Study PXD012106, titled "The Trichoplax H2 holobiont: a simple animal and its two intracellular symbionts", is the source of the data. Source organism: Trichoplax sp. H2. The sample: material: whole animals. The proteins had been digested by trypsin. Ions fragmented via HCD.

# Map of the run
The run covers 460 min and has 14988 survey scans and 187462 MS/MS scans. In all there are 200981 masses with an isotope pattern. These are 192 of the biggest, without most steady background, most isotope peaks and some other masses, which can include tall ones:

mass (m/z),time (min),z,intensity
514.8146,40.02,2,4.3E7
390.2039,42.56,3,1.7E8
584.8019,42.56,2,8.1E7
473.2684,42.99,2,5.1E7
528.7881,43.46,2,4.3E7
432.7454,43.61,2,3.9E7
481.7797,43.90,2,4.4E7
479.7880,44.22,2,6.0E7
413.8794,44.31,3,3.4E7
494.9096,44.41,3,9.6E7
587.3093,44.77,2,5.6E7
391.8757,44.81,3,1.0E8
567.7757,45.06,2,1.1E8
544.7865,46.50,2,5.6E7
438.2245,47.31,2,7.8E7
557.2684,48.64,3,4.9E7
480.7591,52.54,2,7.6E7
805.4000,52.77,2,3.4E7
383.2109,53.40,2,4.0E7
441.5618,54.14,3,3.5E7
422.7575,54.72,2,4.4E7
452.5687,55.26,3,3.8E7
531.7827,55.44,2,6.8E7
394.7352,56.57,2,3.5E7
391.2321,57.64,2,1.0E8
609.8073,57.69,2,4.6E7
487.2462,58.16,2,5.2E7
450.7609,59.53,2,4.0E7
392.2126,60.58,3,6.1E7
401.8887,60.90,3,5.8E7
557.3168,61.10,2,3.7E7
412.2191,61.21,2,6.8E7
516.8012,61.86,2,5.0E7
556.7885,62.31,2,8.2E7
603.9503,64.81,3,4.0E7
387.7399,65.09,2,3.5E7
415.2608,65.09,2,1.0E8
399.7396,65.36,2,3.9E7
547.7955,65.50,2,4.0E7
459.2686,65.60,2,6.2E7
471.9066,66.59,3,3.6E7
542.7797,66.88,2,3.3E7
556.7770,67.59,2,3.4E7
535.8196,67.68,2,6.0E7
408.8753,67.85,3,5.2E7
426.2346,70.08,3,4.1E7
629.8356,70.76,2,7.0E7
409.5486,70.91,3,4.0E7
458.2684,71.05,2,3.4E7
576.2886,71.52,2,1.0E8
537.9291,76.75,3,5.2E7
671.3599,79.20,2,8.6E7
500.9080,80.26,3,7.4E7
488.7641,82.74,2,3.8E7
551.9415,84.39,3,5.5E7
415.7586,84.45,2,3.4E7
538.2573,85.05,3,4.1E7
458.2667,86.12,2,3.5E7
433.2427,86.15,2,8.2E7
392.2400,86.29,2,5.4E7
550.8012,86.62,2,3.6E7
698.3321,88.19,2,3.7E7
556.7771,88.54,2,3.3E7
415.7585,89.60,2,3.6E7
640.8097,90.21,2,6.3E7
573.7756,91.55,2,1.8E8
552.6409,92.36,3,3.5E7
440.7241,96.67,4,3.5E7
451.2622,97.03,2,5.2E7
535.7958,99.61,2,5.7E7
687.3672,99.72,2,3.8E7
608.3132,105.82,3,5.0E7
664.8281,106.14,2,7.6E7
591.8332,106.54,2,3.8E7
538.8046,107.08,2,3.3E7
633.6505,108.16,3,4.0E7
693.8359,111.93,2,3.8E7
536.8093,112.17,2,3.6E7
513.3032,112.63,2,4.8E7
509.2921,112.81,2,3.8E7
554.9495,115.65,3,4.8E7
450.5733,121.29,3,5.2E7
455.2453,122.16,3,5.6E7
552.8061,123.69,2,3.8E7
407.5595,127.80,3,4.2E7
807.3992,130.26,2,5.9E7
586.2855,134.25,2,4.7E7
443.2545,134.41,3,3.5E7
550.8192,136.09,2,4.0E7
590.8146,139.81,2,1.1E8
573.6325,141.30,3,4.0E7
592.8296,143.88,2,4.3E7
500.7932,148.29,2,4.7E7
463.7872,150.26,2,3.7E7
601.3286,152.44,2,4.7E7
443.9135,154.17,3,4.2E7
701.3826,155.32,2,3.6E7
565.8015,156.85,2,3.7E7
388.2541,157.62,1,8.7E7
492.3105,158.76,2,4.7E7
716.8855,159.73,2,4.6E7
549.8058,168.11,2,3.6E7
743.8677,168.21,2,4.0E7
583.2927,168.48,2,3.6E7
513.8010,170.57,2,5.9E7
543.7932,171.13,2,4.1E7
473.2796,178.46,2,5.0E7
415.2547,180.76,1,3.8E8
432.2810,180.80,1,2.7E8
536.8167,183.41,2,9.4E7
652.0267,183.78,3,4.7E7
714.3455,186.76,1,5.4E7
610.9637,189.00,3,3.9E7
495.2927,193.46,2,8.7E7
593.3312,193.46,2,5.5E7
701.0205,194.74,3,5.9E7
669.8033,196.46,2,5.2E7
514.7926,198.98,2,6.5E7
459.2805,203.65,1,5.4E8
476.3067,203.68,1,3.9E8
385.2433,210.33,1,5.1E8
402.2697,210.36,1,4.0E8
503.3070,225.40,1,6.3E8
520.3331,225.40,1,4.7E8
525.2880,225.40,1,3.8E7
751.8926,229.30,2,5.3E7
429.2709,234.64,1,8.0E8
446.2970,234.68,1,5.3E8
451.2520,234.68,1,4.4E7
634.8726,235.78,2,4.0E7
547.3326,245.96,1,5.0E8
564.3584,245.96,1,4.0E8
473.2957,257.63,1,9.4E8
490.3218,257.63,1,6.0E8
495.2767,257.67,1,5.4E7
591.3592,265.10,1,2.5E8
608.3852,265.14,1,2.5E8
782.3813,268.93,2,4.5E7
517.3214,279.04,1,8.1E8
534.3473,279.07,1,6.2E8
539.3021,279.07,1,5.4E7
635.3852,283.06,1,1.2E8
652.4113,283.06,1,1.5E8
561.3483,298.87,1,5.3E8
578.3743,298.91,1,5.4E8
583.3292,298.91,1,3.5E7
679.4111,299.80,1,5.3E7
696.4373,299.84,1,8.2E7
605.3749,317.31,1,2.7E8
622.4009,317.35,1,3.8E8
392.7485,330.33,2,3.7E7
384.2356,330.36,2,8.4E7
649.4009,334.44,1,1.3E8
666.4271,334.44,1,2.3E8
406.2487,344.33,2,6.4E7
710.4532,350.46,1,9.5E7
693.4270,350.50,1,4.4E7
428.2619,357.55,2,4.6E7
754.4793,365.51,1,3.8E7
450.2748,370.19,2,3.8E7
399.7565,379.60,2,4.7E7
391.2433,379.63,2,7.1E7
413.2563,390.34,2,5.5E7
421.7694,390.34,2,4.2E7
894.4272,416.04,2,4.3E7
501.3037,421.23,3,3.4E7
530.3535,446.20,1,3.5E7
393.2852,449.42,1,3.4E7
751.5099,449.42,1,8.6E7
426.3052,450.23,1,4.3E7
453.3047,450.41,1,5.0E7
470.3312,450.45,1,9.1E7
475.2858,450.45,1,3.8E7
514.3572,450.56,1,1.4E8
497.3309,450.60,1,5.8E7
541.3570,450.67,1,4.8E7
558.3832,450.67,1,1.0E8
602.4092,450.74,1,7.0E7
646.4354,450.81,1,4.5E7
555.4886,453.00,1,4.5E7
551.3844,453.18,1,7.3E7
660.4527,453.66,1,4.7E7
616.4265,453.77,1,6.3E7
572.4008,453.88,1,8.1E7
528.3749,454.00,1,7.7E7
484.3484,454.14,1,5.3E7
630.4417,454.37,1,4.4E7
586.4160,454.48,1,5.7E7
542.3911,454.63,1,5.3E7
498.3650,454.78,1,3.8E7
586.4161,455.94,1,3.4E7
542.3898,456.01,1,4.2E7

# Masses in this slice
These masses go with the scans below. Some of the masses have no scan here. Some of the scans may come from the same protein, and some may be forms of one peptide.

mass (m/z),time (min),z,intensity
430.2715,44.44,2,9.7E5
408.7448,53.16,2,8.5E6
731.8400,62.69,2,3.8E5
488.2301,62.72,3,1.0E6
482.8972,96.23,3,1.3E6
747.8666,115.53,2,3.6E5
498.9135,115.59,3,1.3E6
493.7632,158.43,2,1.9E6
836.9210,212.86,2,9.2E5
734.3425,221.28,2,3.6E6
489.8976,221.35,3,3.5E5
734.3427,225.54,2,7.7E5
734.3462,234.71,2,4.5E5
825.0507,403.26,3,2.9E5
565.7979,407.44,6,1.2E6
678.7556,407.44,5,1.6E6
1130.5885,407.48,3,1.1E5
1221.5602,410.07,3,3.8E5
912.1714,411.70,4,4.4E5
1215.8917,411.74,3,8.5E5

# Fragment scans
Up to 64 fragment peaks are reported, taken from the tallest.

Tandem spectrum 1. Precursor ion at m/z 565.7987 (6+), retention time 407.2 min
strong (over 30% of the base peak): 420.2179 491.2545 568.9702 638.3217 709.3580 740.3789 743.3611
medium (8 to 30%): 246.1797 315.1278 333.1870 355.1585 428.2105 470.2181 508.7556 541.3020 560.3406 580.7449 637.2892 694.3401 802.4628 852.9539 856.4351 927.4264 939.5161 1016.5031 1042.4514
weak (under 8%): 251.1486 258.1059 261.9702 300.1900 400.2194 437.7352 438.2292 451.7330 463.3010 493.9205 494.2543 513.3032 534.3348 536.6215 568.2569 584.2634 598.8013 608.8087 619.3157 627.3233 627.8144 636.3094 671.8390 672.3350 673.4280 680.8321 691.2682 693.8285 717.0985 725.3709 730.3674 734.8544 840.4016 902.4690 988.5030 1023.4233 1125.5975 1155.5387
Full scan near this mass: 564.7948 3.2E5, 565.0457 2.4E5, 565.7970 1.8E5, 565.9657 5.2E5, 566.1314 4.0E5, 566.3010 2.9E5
Candidate: SIVLLHAC(cam)AHNPTGVDPKPEQWHEISQVVK (strong, 90%)
Protein: Aspartate aminotransferase, mitochondrial (TRIADDRAFT_63196, B3RIR4, Trichoplax adhaerens)
Matched peaks: 246.1797 (y2), 300.1900 (b3), 355.1585 (internal-PEQ), 438.2292 (internal-DPKP), 463.3010 (internal-VLLH), 470.2181 (internal-PTGVD), 491.2545 (b14+++), 493.9205 (y12+++), 494.2543 (y12+++ iso1), 536.6215 (y13+++), 560.3406 (y5), 568.9702 (y14+++), 608.8087 (b11++), 627.3233 (y10++), 673.4280 (y6), 725.3709 (y19+++), 740.3789 (y12++), 802.4628 (y7), 852.9539 (y14++), 939.5161 (y8), 988.5030 (y17++), 1125.5975 (y9)
Probable second peptide in the scan: DAAGLILDSMAFASTGR (3+), giving 258.1059 (b3), 315.1278 (b4), 333.1870 (y3), 420.2179 (y4), 428.2105 (b5), 638.3217 (y6), 709.3580 (y7), 840.4016 (y8), 856.4351 (b9), 927.4264 (y9), 1042.4514 (y10), 1155.5387 (y11)

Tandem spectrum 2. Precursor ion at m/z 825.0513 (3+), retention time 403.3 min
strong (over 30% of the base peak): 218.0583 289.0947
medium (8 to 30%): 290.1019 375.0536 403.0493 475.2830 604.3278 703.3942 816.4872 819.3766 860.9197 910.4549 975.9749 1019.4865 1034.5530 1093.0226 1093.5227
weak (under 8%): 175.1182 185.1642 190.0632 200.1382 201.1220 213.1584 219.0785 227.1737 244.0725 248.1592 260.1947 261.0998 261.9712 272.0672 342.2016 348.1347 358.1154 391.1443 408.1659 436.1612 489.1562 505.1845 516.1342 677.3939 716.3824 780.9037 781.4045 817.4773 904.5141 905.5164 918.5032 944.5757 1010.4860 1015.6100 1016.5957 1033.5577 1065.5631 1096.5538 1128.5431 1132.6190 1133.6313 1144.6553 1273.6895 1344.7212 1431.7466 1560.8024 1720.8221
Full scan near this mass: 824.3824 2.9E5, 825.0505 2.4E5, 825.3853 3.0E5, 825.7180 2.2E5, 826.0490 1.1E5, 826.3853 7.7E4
Candidate: C(cam)GAFSMVC(cam)ESAEEAKIVESQLK (very strong, 99%)
Protein: Aspartate aminotransferase, mitochondrial (TRIADDRAFT_63196, B3RIR4, Trichoplax adhaerens)
Matched peaks: 185.1642 (internal-IV-CO), 190.0632 (a2), 200.1382 (internal-AK), 213.1584 (internal-IV), 218.0583 (b2), 219.0785 (internal-SM), 260.1947 (y2), 261.0998 (a3), 289.0947 (b3), 342.2016 (internal-IVE), 391.1443 (internal-MVC(cam)), 408.1659 (a4), 436.1612 (b4), 475.2830 (y4), 505.1845 (b5-H2O), 604.3278 (y5), 703.3942 (y6), 716.3824 (y13++), 780.9037 (y14++), 781.4045 (y14++ iso1), 816.4872 (y7), 819.3766 (prec-NH3+++), 860.9197 (y15++), 910.4549 (y16++), 944.5757 (y8), 975.9749 (y17++), 1010.4860 (y18-H2O++), 1015.6100 (y9), 1019.4865 (y18++), 1093.0226 (y19++), 1093.5227 (y19++ iso1), 1128.5431 (y20++), 1144.6553 (y10), 1273.6895 (y11), 1344.7212 (y12), 1431.7466 (y13), 1560.8024 (y14), 1720.8221 (y15)

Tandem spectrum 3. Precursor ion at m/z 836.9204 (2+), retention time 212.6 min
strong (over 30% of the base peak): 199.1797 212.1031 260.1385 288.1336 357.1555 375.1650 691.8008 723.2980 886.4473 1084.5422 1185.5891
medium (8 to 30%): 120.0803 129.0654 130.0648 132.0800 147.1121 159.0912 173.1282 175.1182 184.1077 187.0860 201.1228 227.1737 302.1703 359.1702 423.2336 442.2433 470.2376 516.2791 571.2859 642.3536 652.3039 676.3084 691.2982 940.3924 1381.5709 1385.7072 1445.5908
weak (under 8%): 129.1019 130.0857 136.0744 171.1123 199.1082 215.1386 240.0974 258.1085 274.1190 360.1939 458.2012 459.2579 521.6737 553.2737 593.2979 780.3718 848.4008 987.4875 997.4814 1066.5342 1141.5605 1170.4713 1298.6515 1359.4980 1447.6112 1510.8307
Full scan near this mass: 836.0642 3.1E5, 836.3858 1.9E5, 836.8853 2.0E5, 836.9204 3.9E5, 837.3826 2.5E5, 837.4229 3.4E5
Candidate: none found

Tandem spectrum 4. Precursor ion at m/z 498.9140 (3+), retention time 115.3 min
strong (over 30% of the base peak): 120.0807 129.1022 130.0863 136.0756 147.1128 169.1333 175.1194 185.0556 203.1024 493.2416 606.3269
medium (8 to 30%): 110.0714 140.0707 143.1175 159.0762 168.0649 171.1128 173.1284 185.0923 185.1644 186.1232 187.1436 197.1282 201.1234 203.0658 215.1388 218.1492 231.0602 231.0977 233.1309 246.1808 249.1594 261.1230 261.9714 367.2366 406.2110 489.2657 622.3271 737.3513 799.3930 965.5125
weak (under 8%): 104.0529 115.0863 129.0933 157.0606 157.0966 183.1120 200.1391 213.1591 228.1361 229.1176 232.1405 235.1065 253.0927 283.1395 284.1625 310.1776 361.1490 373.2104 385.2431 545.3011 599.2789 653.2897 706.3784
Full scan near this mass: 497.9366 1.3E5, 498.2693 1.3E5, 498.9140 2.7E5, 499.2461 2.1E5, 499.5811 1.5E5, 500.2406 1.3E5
Candidate: DDNGKPYVLSC(cam)VK (very strong, 99%)
Protein: Aspartate aminotransferase, mitochondrial (TRIADDRAFT_63196, B3RIR4, Trichoplax adhaerens)
Matched peaks: 129.1022 (y1-H2O), 130.0863 (y1-NH3), 136.0756 (immonium Y), 147.1128 (y1), 203.0658 (a2), 231.0602 (b2), 246.1808 (y2), 406.2110 (y3), 493.2416 (y4), 606.3269 (y5), 965.5125 (y8)

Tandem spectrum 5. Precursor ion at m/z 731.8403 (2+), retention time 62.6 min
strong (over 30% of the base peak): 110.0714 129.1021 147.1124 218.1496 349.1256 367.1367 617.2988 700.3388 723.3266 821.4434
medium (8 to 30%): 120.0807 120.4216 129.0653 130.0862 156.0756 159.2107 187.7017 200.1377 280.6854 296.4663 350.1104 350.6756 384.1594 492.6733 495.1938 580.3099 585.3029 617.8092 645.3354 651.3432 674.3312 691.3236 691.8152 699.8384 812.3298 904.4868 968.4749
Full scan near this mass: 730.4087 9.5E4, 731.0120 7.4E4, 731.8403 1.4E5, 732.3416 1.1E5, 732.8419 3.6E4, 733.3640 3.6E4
Candidate: DNHQM(ox)AVAQSFAK (very strong, 99%)
Protein: Aspartate aminotransferase, mitochondrial (TRIADDRAFT_63196, B3RIR4, Trichoplax adhaerens)
Matched peaks: 110.0714 (immonium H), 120.0807 (immonium F), 129.1021 (y1-H2O), 130.0862 (y1-NH3), 147.1124 (y1), 200.1377 (y2-H2O), 218.1496 (y2), 349.1256 (b3-H2O), 350.1104 (b3-NH3), 367.1367 (b3), 495.1938 (b4), 580.3099 (y5), 585.3029 (y11-CH4SO++), 617.2988 (y11++), 651.3432 (y6), 674.3312 (y12++), 699.8384 (prec-CH4SO++), 723.3266 (prec-NH3++), 812.3298 (b7), 821.4434 (y8), 904.4868 (y9-CH4SO), 968.4749 (y9)

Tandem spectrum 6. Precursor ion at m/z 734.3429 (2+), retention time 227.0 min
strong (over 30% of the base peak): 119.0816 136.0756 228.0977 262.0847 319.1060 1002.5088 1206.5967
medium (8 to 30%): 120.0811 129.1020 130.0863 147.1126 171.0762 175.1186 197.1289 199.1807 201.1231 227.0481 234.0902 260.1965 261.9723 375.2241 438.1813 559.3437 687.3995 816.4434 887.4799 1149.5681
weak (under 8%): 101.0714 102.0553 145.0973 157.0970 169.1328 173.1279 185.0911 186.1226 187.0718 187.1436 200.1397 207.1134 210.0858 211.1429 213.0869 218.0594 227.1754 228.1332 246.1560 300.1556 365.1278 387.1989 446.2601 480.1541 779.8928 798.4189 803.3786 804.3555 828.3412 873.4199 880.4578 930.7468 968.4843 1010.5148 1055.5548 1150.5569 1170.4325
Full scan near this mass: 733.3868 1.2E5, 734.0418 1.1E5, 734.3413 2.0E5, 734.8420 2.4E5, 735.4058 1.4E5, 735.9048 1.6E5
Candidate: TC(cam)GFDAEGALADLK (very strong, 99%)
Protein: Aspartate aminotransferase, mitochondrial (TRIADDRAFT_63196, B3RIR4, Trichoplax adhaerens)
Matched peaks: 102.0553 (immonium E), 120.0811 (immonium F), 129.1020 (y1-H2O), 130.0863 (y1-NH3), 147.1126 (y1), 187.0718 (internal-DA), 218.0594 (internal-C(cam)G), 234.0902 (a2), 260.1965 (y2), 262.0847 (b2), 300.1556 (internal-LAD), 319.1060 (b3), 365.1278 (internal-C(cam)GF), 375.2241 (y3), 446.2601 (y4), 480.1541 (internal-C(cam)GFD), 559.3437 (y5), 687.3995 (y7), 816.4434 (y8), 887.4799 (y9), 1002.5088 (y10), 1149.5681 (y11), 1206.5967 (y12)

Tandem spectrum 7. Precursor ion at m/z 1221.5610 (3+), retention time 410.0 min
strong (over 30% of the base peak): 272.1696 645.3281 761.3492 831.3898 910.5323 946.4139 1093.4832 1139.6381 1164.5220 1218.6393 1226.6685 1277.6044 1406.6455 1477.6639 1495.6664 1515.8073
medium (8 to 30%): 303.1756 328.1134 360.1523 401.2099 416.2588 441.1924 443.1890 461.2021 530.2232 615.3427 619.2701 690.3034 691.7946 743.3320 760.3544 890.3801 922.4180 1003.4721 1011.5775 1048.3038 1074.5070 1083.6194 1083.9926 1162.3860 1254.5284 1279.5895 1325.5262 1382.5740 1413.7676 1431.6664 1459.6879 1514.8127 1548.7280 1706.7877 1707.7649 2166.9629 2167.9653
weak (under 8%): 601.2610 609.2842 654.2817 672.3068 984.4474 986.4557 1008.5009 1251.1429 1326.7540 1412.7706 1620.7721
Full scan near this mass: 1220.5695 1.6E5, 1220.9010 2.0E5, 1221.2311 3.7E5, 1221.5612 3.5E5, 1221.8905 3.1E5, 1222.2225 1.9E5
Candidate: SENM(ox)DKEYAGIAGIPDFTSAAAELAFDADNDIQR picked at isotope +1 (very strong, 99%)
Protein: Aspartate aminotransferase, mitochondrial (TRIADDRAFT_63196, B3RIR4, Trichoplax adhaerens)
Matched peaks: 303.1756 (y2), 360.1523 (internal-PDF), 416.2588 (y3), 461.2021 (internal-PDFT), 619.2701 (internal-PDFTSA), 645.3281 (y5), 654.2817 (b12-H2O++), 691.7946 (b13++), 743.3320 (y6-NH3), 760.3544 (y6), 831.3898 (y7), 946.4139 (y8), 1083.9926 (y20++), 1093.4832 (y9), 1164.5220 (y10), 1254.5284 (b11), 1277.6044 (y11), 1382.5740 (b13), 1406.6455 (y12), 1431.6664 (b14-CH4SO), 1495.6664 (b14), 1548.7280 (y14), 1706.7877 (y16), 2166.9629 (y20), 2167.9653 (y20 iso1)

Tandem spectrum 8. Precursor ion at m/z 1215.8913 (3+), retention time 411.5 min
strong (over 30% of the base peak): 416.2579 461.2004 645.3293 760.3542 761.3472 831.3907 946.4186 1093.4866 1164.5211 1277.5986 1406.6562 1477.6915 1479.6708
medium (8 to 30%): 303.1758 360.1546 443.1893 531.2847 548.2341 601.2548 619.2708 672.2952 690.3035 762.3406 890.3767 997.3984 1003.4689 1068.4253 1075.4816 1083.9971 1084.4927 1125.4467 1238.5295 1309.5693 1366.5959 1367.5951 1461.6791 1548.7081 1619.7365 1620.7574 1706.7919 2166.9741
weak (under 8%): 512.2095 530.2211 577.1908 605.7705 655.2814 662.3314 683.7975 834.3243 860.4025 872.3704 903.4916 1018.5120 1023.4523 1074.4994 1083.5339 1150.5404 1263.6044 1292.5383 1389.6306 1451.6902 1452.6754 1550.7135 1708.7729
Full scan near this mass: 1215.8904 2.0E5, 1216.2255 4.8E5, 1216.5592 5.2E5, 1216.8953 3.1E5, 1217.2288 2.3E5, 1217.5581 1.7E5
Candidate: SENMDKEYAGIAGIPDFTSAAAELAFDADNDIQR (very strong, 99%)
Protein: Aspartate aminotransferase, mitochondrial (TRIADDRAFT_63196, B3RIR4, Trichoplax adhaerens)
Matched peaks: 303.1758 (y2), 360.1546 (internal-PDF), 416.2579 (y3), 461.2004 (internal-PDFT), 531.2847 (y4), 548.2341 (internal-PDFTS), 577.1908 (b5), 619.2708 (internal-PDFTSA), 645.3293 (y5), 655.2814 (b12++), 683.7975 (b13++), 760.3542 (y6), 831.3907 (y7), 834.3243 (b7), 946.4186 (y8), 997.3984 (b8), 1068.4253 (b9), 1075.4816 (y9-H2O), 1083.9971 (y20++), 1084.4927 (y20++ iso1), 1093.4866 (y9), 1125.4467 (b10), 1164.5211 (y10), 1238.5295 (b11), 1277.5986 (y11), 1292.5383 (b12-NH3), 1309.5693 (b12), 1366.5959 (b13), 1367.5951 (b13 iso1), 1389.6306 (y12-NH3), 1406.6562 (y12), 1477.6915 (y13), 1479.6708 (b14), 1548.7081 (y14), 1706.7919 (y16), 2166.9741 (y20)

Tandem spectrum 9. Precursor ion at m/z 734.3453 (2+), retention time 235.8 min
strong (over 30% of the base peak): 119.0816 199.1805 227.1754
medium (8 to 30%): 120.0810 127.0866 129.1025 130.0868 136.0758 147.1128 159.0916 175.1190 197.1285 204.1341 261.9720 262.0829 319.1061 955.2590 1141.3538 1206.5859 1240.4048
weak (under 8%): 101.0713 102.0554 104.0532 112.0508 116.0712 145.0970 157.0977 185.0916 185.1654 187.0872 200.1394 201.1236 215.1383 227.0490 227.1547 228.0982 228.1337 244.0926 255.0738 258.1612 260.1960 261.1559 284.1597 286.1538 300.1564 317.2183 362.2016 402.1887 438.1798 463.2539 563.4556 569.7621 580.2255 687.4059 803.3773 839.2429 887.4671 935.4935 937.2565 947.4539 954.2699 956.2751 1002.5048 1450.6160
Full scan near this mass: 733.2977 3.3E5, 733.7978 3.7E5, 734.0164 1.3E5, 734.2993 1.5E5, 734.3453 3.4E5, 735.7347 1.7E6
The same precursor as scan 6, but 9 min later. Recurring here: that scan's b2, b3, y1, y2, y7, y9, y10 and y12.
Candidate: TC(cam)GFDAEGALADLK (strong, 90%)
Protein: Aspartate aminotransferase, mitochondrial (TRIADDRAFT_63196, B3RIR4, Trichoplax adhaerens)
Matched peaks: 102.0554 (immonium E), 120.0810 (immonium F), 129.1025 (y1-H2O), 130.0868 (y1-NH3), 147.1128 (y1), 260.1960 (y2), 262.0829 (b2), 319.1061 (b3), 687.4059 (y7), 887.4671 (y9), 1002.5048 (y10), 1206.5859 (y12)

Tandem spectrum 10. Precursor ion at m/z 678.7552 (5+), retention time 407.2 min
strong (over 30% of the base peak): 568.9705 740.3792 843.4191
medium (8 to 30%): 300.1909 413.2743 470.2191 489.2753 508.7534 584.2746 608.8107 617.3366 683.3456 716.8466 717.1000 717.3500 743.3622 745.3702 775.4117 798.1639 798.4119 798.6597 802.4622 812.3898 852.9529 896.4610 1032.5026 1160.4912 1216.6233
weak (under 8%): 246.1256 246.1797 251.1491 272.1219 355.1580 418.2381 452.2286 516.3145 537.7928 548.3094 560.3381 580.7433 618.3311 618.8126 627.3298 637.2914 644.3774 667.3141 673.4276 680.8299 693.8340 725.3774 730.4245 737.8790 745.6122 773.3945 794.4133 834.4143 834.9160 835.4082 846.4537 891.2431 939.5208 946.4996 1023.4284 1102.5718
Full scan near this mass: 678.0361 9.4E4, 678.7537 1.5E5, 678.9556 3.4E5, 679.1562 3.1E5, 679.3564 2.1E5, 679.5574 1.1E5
The same neutral mass as scan 1, at another charge and at about the same time. Shared peaks include scan 1's y6, y7, y8, y10++, y12++, y14++, y14+++ and y19+++.
Candidate: SIVLLHAC(cam)AHNPTGVDPKPEQWHEISQVVK (strong, 90%)
Protein: Aspartate aminotransferase, mitochondrial (TRIADDRAFT_63196, B3RIR4, Trichoplax adhaerens)
Matched peaks: 246.1797 (y2), 251.1491 (internal-LH), 272.1219 (internal-GVD), 300.1909 (b3), 355.1580 (internal-PEQ), 413.2743 (b4), 470.2191 (internal-PTGVD), 560.3381 (y5), 568.9705 (y14+++), 608.8107 (b11++), 618.3311 (y10-H2O++), 618.8126 (y10-NH3++), 627.3298 (y10++), 673.4276 (y6), 683.3456 (y11-NH3++), 725.3774 (y19+++), 740.3792 (y12++), 802.4622 (y7), 834.4143 (b16-H2O++), 834.9160 (b16-NH3++), 843.4191 (b16++), 852.9529 (y14++), 939.5208 (y8), 1102.5718 (b10), 1216.6233 (b11)

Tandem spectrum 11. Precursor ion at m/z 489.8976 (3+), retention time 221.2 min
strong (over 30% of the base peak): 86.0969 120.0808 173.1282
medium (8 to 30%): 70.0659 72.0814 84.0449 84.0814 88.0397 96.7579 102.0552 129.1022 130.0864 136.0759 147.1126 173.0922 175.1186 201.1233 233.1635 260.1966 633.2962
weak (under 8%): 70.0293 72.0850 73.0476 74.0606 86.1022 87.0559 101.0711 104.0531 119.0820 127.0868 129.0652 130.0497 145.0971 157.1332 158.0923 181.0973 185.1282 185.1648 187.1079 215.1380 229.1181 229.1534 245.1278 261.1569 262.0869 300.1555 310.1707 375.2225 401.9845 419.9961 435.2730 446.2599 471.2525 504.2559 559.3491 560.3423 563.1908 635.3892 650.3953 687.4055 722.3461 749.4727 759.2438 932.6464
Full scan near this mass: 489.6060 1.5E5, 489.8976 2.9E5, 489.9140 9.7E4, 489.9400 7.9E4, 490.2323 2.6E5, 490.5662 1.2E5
Same neutral mass as scan 6, in a different charge state, but 6 min earlier. Recurring here: that scan's b2, y1, y2, y3, y4, y5 and y7.
Candidate: TC(cam)GFDAEGALADLK (very strong, 99%)
Protein: Aspartate aminotransferase, mitochondrial (TRIADDRAFT_63196, B3RIR4, Trichoplax adhaerens)
Matched peaks: 74.0606 (y1++), 84.0449 (immonium E-H2O), 84.0814 (immonium K-NH3), 86.0969 (immonium L/I), 88.0397 (immonium D), 102.0552 (immonium E), 120.0808 (immonium F), 129.1022 (y1-H2O), 130.0864 (y1-NH3), 147.1126 (y1), 260.1966 (y2), 262.0869 (b2), 300.1555 (internal-LAD), 375.2225 (y3), 446.2599 (y4), 559.3491 (y5), 563.1908 (b5-H2O), 687.4055 (y7)

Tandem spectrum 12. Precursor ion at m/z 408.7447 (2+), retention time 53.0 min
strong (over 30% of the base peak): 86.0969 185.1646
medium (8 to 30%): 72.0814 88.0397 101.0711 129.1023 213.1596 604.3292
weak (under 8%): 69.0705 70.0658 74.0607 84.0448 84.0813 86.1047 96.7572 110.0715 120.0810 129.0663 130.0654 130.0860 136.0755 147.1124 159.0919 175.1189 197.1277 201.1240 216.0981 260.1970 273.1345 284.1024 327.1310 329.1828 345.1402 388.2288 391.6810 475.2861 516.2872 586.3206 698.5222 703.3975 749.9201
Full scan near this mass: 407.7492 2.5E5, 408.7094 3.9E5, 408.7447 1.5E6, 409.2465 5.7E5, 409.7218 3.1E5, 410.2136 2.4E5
Compared with scan 2, this peptide measures about 1656.66 Da lighter. Shared peaks include scan 2's y2, y4, y5 and y6.
Candidate: IVESQLK (moderate, 70%) / LVESQLK (very weak, 15%)
These differ only by I and L, which have the same mass.
Protein: Aspartate aminotransferase, mitochondrial (TRIADDRAFT_63196, B3RIR4, Trichoplax adhaerens)
Matched peaks under the best match: 72.0814 (immonium V), 84.0448 (immonium E-H2O), 84.0813 (immonium K-NH3), 86.0969 (immonium L/I), 101.0711 (immonium Q), 129.1023 (y1-H2O), 130.0860 (y1-NH3), 147.1124 (y1), 185.1646 (a2), 213.1596 (b2), 216.0981 (internal-SQ), 260.1970 (y2), 327.1310 (internal-ESQ-H2O), 329.1828 (internal-SQL), 345.1402 (internal-ESQ), 475.2861 (y4), 586.3206 (y5-H2O), 604.3292 (y5), 703.3975 (y6)

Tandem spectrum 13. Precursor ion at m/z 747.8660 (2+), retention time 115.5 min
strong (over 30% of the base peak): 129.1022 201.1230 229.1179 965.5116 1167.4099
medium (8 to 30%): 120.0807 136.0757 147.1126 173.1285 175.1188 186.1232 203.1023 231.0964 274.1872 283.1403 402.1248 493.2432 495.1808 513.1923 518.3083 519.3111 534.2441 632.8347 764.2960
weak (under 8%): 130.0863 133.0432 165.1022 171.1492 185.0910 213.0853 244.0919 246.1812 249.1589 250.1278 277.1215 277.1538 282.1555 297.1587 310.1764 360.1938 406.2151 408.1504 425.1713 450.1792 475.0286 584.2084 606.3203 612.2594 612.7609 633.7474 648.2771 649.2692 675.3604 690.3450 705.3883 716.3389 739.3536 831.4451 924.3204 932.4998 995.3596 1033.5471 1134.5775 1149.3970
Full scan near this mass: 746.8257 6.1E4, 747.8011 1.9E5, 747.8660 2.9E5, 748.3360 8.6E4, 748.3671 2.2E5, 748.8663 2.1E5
Same neutral mass as scan 4, in a different charge state and at about the same time. Recurring here: scan 4's y1, y2, y3, y4, y5 and y8.
Candidate: DDNGKPYVLSC(cam)VK (very strong, 99%)
Protein: Aspartate aminotransferase, mitochondrial (TRIADDRAFT_63196, B3RIR4, Trichoplax adhaerens)
Matched peaks: 129.1022 (y1-H2O), 130.0863 (y1-NH3), 133.0432 (immonium C(cam)), 136.0757 (immonium Y), 147.1126 (y1), 246.1812 (y2), 360.1938 (internal-PYV), 402.1248 (b4), 406.2151 (y3), 493.2432 (y4), 513.1923 (b5-NH3), 606.3203 (y5), 632.8347 (y11++), 690.3450 (y12++), 705.3883 (y6), 739.3536 (prec-NH3++), 965.5116 (y8)

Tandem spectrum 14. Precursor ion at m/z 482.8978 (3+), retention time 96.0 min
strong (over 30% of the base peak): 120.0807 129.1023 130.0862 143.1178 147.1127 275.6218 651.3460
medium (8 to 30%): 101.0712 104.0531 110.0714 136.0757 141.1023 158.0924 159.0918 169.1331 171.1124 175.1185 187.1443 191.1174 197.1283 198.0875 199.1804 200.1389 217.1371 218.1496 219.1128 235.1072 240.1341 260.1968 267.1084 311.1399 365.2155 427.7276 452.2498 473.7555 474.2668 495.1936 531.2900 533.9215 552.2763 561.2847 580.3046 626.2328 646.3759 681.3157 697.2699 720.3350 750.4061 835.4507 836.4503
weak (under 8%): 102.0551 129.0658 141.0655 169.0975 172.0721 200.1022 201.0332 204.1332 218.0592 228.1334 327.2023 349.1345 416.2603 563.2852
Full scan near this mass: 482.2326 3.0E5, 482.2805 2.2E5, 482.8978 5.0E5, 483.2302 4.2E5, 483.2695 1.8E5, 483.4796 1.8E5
Relative to scan 5, this peptide measures about 15.99 Da lighter. Shared peaks include that scan's b4, y1, y2, y5 and y6.
Candidate: DNHQMAVAQSFAK (very strong, 99%)
Protein: Aspartate aminotransferase, mitochondrial (TRIADDRAFT_63196, B3RIR4, Trichoplax adhaerens)
Matched peaks: 101.0712 (immonium Q), 104.0531 (immonium M), 110.0714 (immonium H), 120.0807 (immonium F), 129.1023 (y1-H2O), 130.0862 (y1-NH3), 147.1127 (y1), 200.1389 (y2-H2O), 218.1496 (y2), 349.1345 (b6++), 365.2155 (y3), 452.2498 (y4), 495.1936 (b4), 563.2852 (y5-NH3), 580.3046 (y5), 626.2328 (b5), 651.3460 (y6), 697.2699 (b6), 750.4061 (y7)

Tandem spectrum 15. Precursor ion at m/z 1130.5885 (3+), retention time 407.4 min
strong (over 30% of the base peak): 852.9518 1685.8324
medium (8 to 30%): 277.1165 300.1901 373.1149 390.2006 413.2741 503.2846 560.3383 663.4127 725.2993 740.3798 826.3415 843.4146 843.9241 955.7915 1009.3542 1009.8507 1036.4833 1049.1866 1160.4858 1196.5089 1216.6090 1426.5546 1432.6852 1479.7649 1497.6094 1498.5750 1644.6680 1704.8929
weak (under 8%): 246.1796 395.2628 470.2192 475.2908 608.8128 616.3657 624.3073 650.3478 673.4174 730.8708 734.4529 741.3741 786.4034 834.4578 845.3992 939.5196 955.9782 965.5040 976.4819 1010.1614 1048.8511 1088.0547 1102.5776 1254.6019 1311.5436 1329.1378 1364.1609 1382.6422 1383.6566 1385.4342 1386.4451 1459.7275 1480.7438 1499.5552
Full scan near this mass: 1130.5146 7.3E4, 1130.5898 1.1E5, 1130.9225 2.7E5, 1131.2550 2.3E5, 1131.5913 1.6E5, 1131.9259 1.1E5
Same neutral mass as scan 10, at another charge and at about the same time. Shared peaks include scan 10's b11++, b16++, y2, y5, y6, y8, y12++ and y14++.
Candidate: SIVLLHAC(cam)AHNPTGVDPKPEQWHEISQVVK (strong, 90%)
Protein: Aspartate aminotransferase, mitochondrial (TRIADDRAFT_63196, B3RIR4, Trichoplax adhaerens)
Matched peaks: 246.1796 (y2), 300.1901 (b3), 395.2628 (b4-H2O), 413.2741 (b4), 470.2192 (internal-PTGVD), 560.3383 (y5), 608.8128 (b11++), 663.4127 (b6), 673.4174 (y6), 734.4529 (b7), 740.3798 (y12++), 843.4146 (b16++), 852.9518 (y14++), 939.5196 (y8), 1102.5776 (b10), 1216.6090 (b11), 1364.1609 (y24++), 1432.6852 (y25++), 1479.7649 (y12), 1685.8324 (b16), 1704.8929 (y14)

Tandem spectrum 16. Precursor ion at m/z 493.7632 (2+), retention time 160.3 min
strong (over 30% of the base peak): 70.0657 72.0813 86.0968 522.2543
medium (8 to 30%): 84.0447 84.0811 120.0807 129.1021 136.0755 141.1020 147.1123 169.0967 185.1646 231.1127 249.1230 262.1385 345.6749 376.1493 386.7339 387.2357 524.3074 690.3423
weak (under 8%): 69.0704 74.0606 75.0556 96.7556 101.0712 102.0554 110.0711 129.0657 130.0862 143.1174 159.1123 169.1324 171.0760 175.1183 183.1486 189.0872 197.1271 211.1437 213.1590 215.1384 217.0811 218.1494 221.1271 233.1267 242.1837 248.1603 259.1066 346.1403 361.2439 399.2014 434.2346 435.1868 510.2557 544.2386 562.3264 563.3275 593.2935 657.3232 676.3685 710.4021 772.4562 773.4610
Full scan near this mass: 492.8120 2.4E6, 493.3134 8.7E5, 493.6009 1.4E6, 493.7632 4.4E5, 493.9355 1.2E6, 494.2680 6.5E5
Candidate: EFSVYLTK (very strong, 99%)
Protein: Aspartate aminotransferase, mitochondrial (TRIADDRAFT_63196, B3RIR4, Trichoplax adhaerens)
Matched peaks: 72.0813 (immonium V), 74.0606 (immonium T), 84.0447 (immonium E-H2O), 84.0811 (immonium K-NH3), 86.0968 (immonium L/I), 102.0554 (a1), 120.0807 (immonium F), 129.1021 (y1-H2O), 130.0862 (y1-NH3), 136.0755 (immonium Y), 147.1123 (y1), 248.1603 (y2), 249.1230 (a2), 259.1066 (b2-H2O), 346.1403 (b3-H2O), 361.2439 (y3), 524.3074 (y4), 710.4021 (y6)
Probable second peptide in the scan: LKTFEGIPAPYDK (3+), giving 242.1837 (b2), 262.1385 (y2), 522.2543 (y4), 593.2935 (y5), 676.3685 (b6), 690.3423 (y6)

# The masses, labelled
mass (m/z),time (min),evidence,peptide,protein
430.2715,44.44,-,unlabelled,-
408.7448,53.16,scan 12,IVESQLK (I or L uncertain),"Aspartate aminotransferase, mitochondrial (B3RIR4)"
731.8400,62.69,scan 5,DNHQM(ox)AVAQSFAK,"Aspartate aminotransferase, mitochondrial (B3RIR4)"
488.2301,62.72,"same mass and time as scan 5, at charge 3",DNHQM(ox)AVAQSFAK,"Aspartate aminotransferase, mitochondrial (B3RIR4)"
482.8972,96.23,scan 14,DNHQMAVAQSFAK,"Aspartate aminotransferase, mitochondrial (B3RIR4)"
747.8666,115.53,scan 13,DDNGKPYVLSC(cam)VK,"Aspartate aminotransferase, mitochondrial (B3RIR4)"
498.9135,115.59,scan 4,DDNGKPYVLSC(cam)VK,"Aspartate aminotransferase, mitochondrial (B3RIR4)"
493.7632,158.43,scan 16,EFSVYLTK,"Aspartate aminotransferase, mitochondrial (B3RIR4)"
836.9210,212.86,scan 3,unlabelled,-
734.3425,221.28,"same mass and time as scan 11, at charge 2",TC(cam)GFDAEGALADLK,"Aspartate aminotransferase, mitochondrial (B3RIR4)"
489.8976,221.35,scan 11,TC(cam)GFDAEGALADLK,"Aspartate aminotransferase, mitochondrial (B3RIR4)"
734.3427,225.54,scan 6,TC(cam)GFDAEGALADLK,"Aspartate aminotransferase, mitochondrial (B3RIR4)"
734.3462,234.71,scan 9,TC(cam)GFDAEGALADLK,"Aspartate aminotransferase, mitochondrial (B3RIR4)"
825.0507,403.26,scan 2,C(cam)GAFSMVC(cam)ESAEEAKIVESQLK,"Aspartate aminotransferase, mitochondrial (B3RIR4)"
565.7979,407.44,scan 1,SIVLLHAC(cam)AHNPTGVDPKPEQWHEISQVVK,"Aspartate aminotransferase, mitochondrial (B3RIR4)"
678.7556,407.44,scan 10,SIVLLHAC(cam)AHNPTGVDPKPEQWHEISQVVK,"Aspartate aminotransferase, mitochondrial (B3RIR4)"
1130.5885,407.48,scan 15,SIVLLHAC(cam)AHNPTGVDPKPEQWHEISQVVK,"Aspartate aminotransferase, mitochondrial (B3RIR4)"
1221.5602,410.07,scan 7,SENM(ox)DKEYAGIAGIPDFTSAAAELAFDADNDIQR picked at isotope +1,"Aspartate aminotransferase, mitochondrial (B3RIR4)"
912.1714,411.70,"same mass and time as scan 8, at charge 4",SENMDKEYAGIAGIPDFTSAAAELAFDADNDIQR,"Aspartate aminotransferase, mitochondrial (B3RIR4)"
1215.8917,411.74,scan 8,SENMDKEYAGIAGIPDFTSAAAELAFDADNDIQR,"Aspartate aminotransferase, mitochondrial (B3RIR4)"

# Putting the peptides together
- Scans 1, 2, 4, 5, 6, 7, 8, 9, 10, 11, 12, 13, 14, 15 and 16: 8 peptides of Aspartate aminotransferase, mitochondrial (TRIADDRAFT_63196, B3RIR4, Trichoplax adhaerens). These scans cover residues 46-58, 66-99, 163-176, 182-211, 244-256, 265-286 and 374-381 of its 407 residues.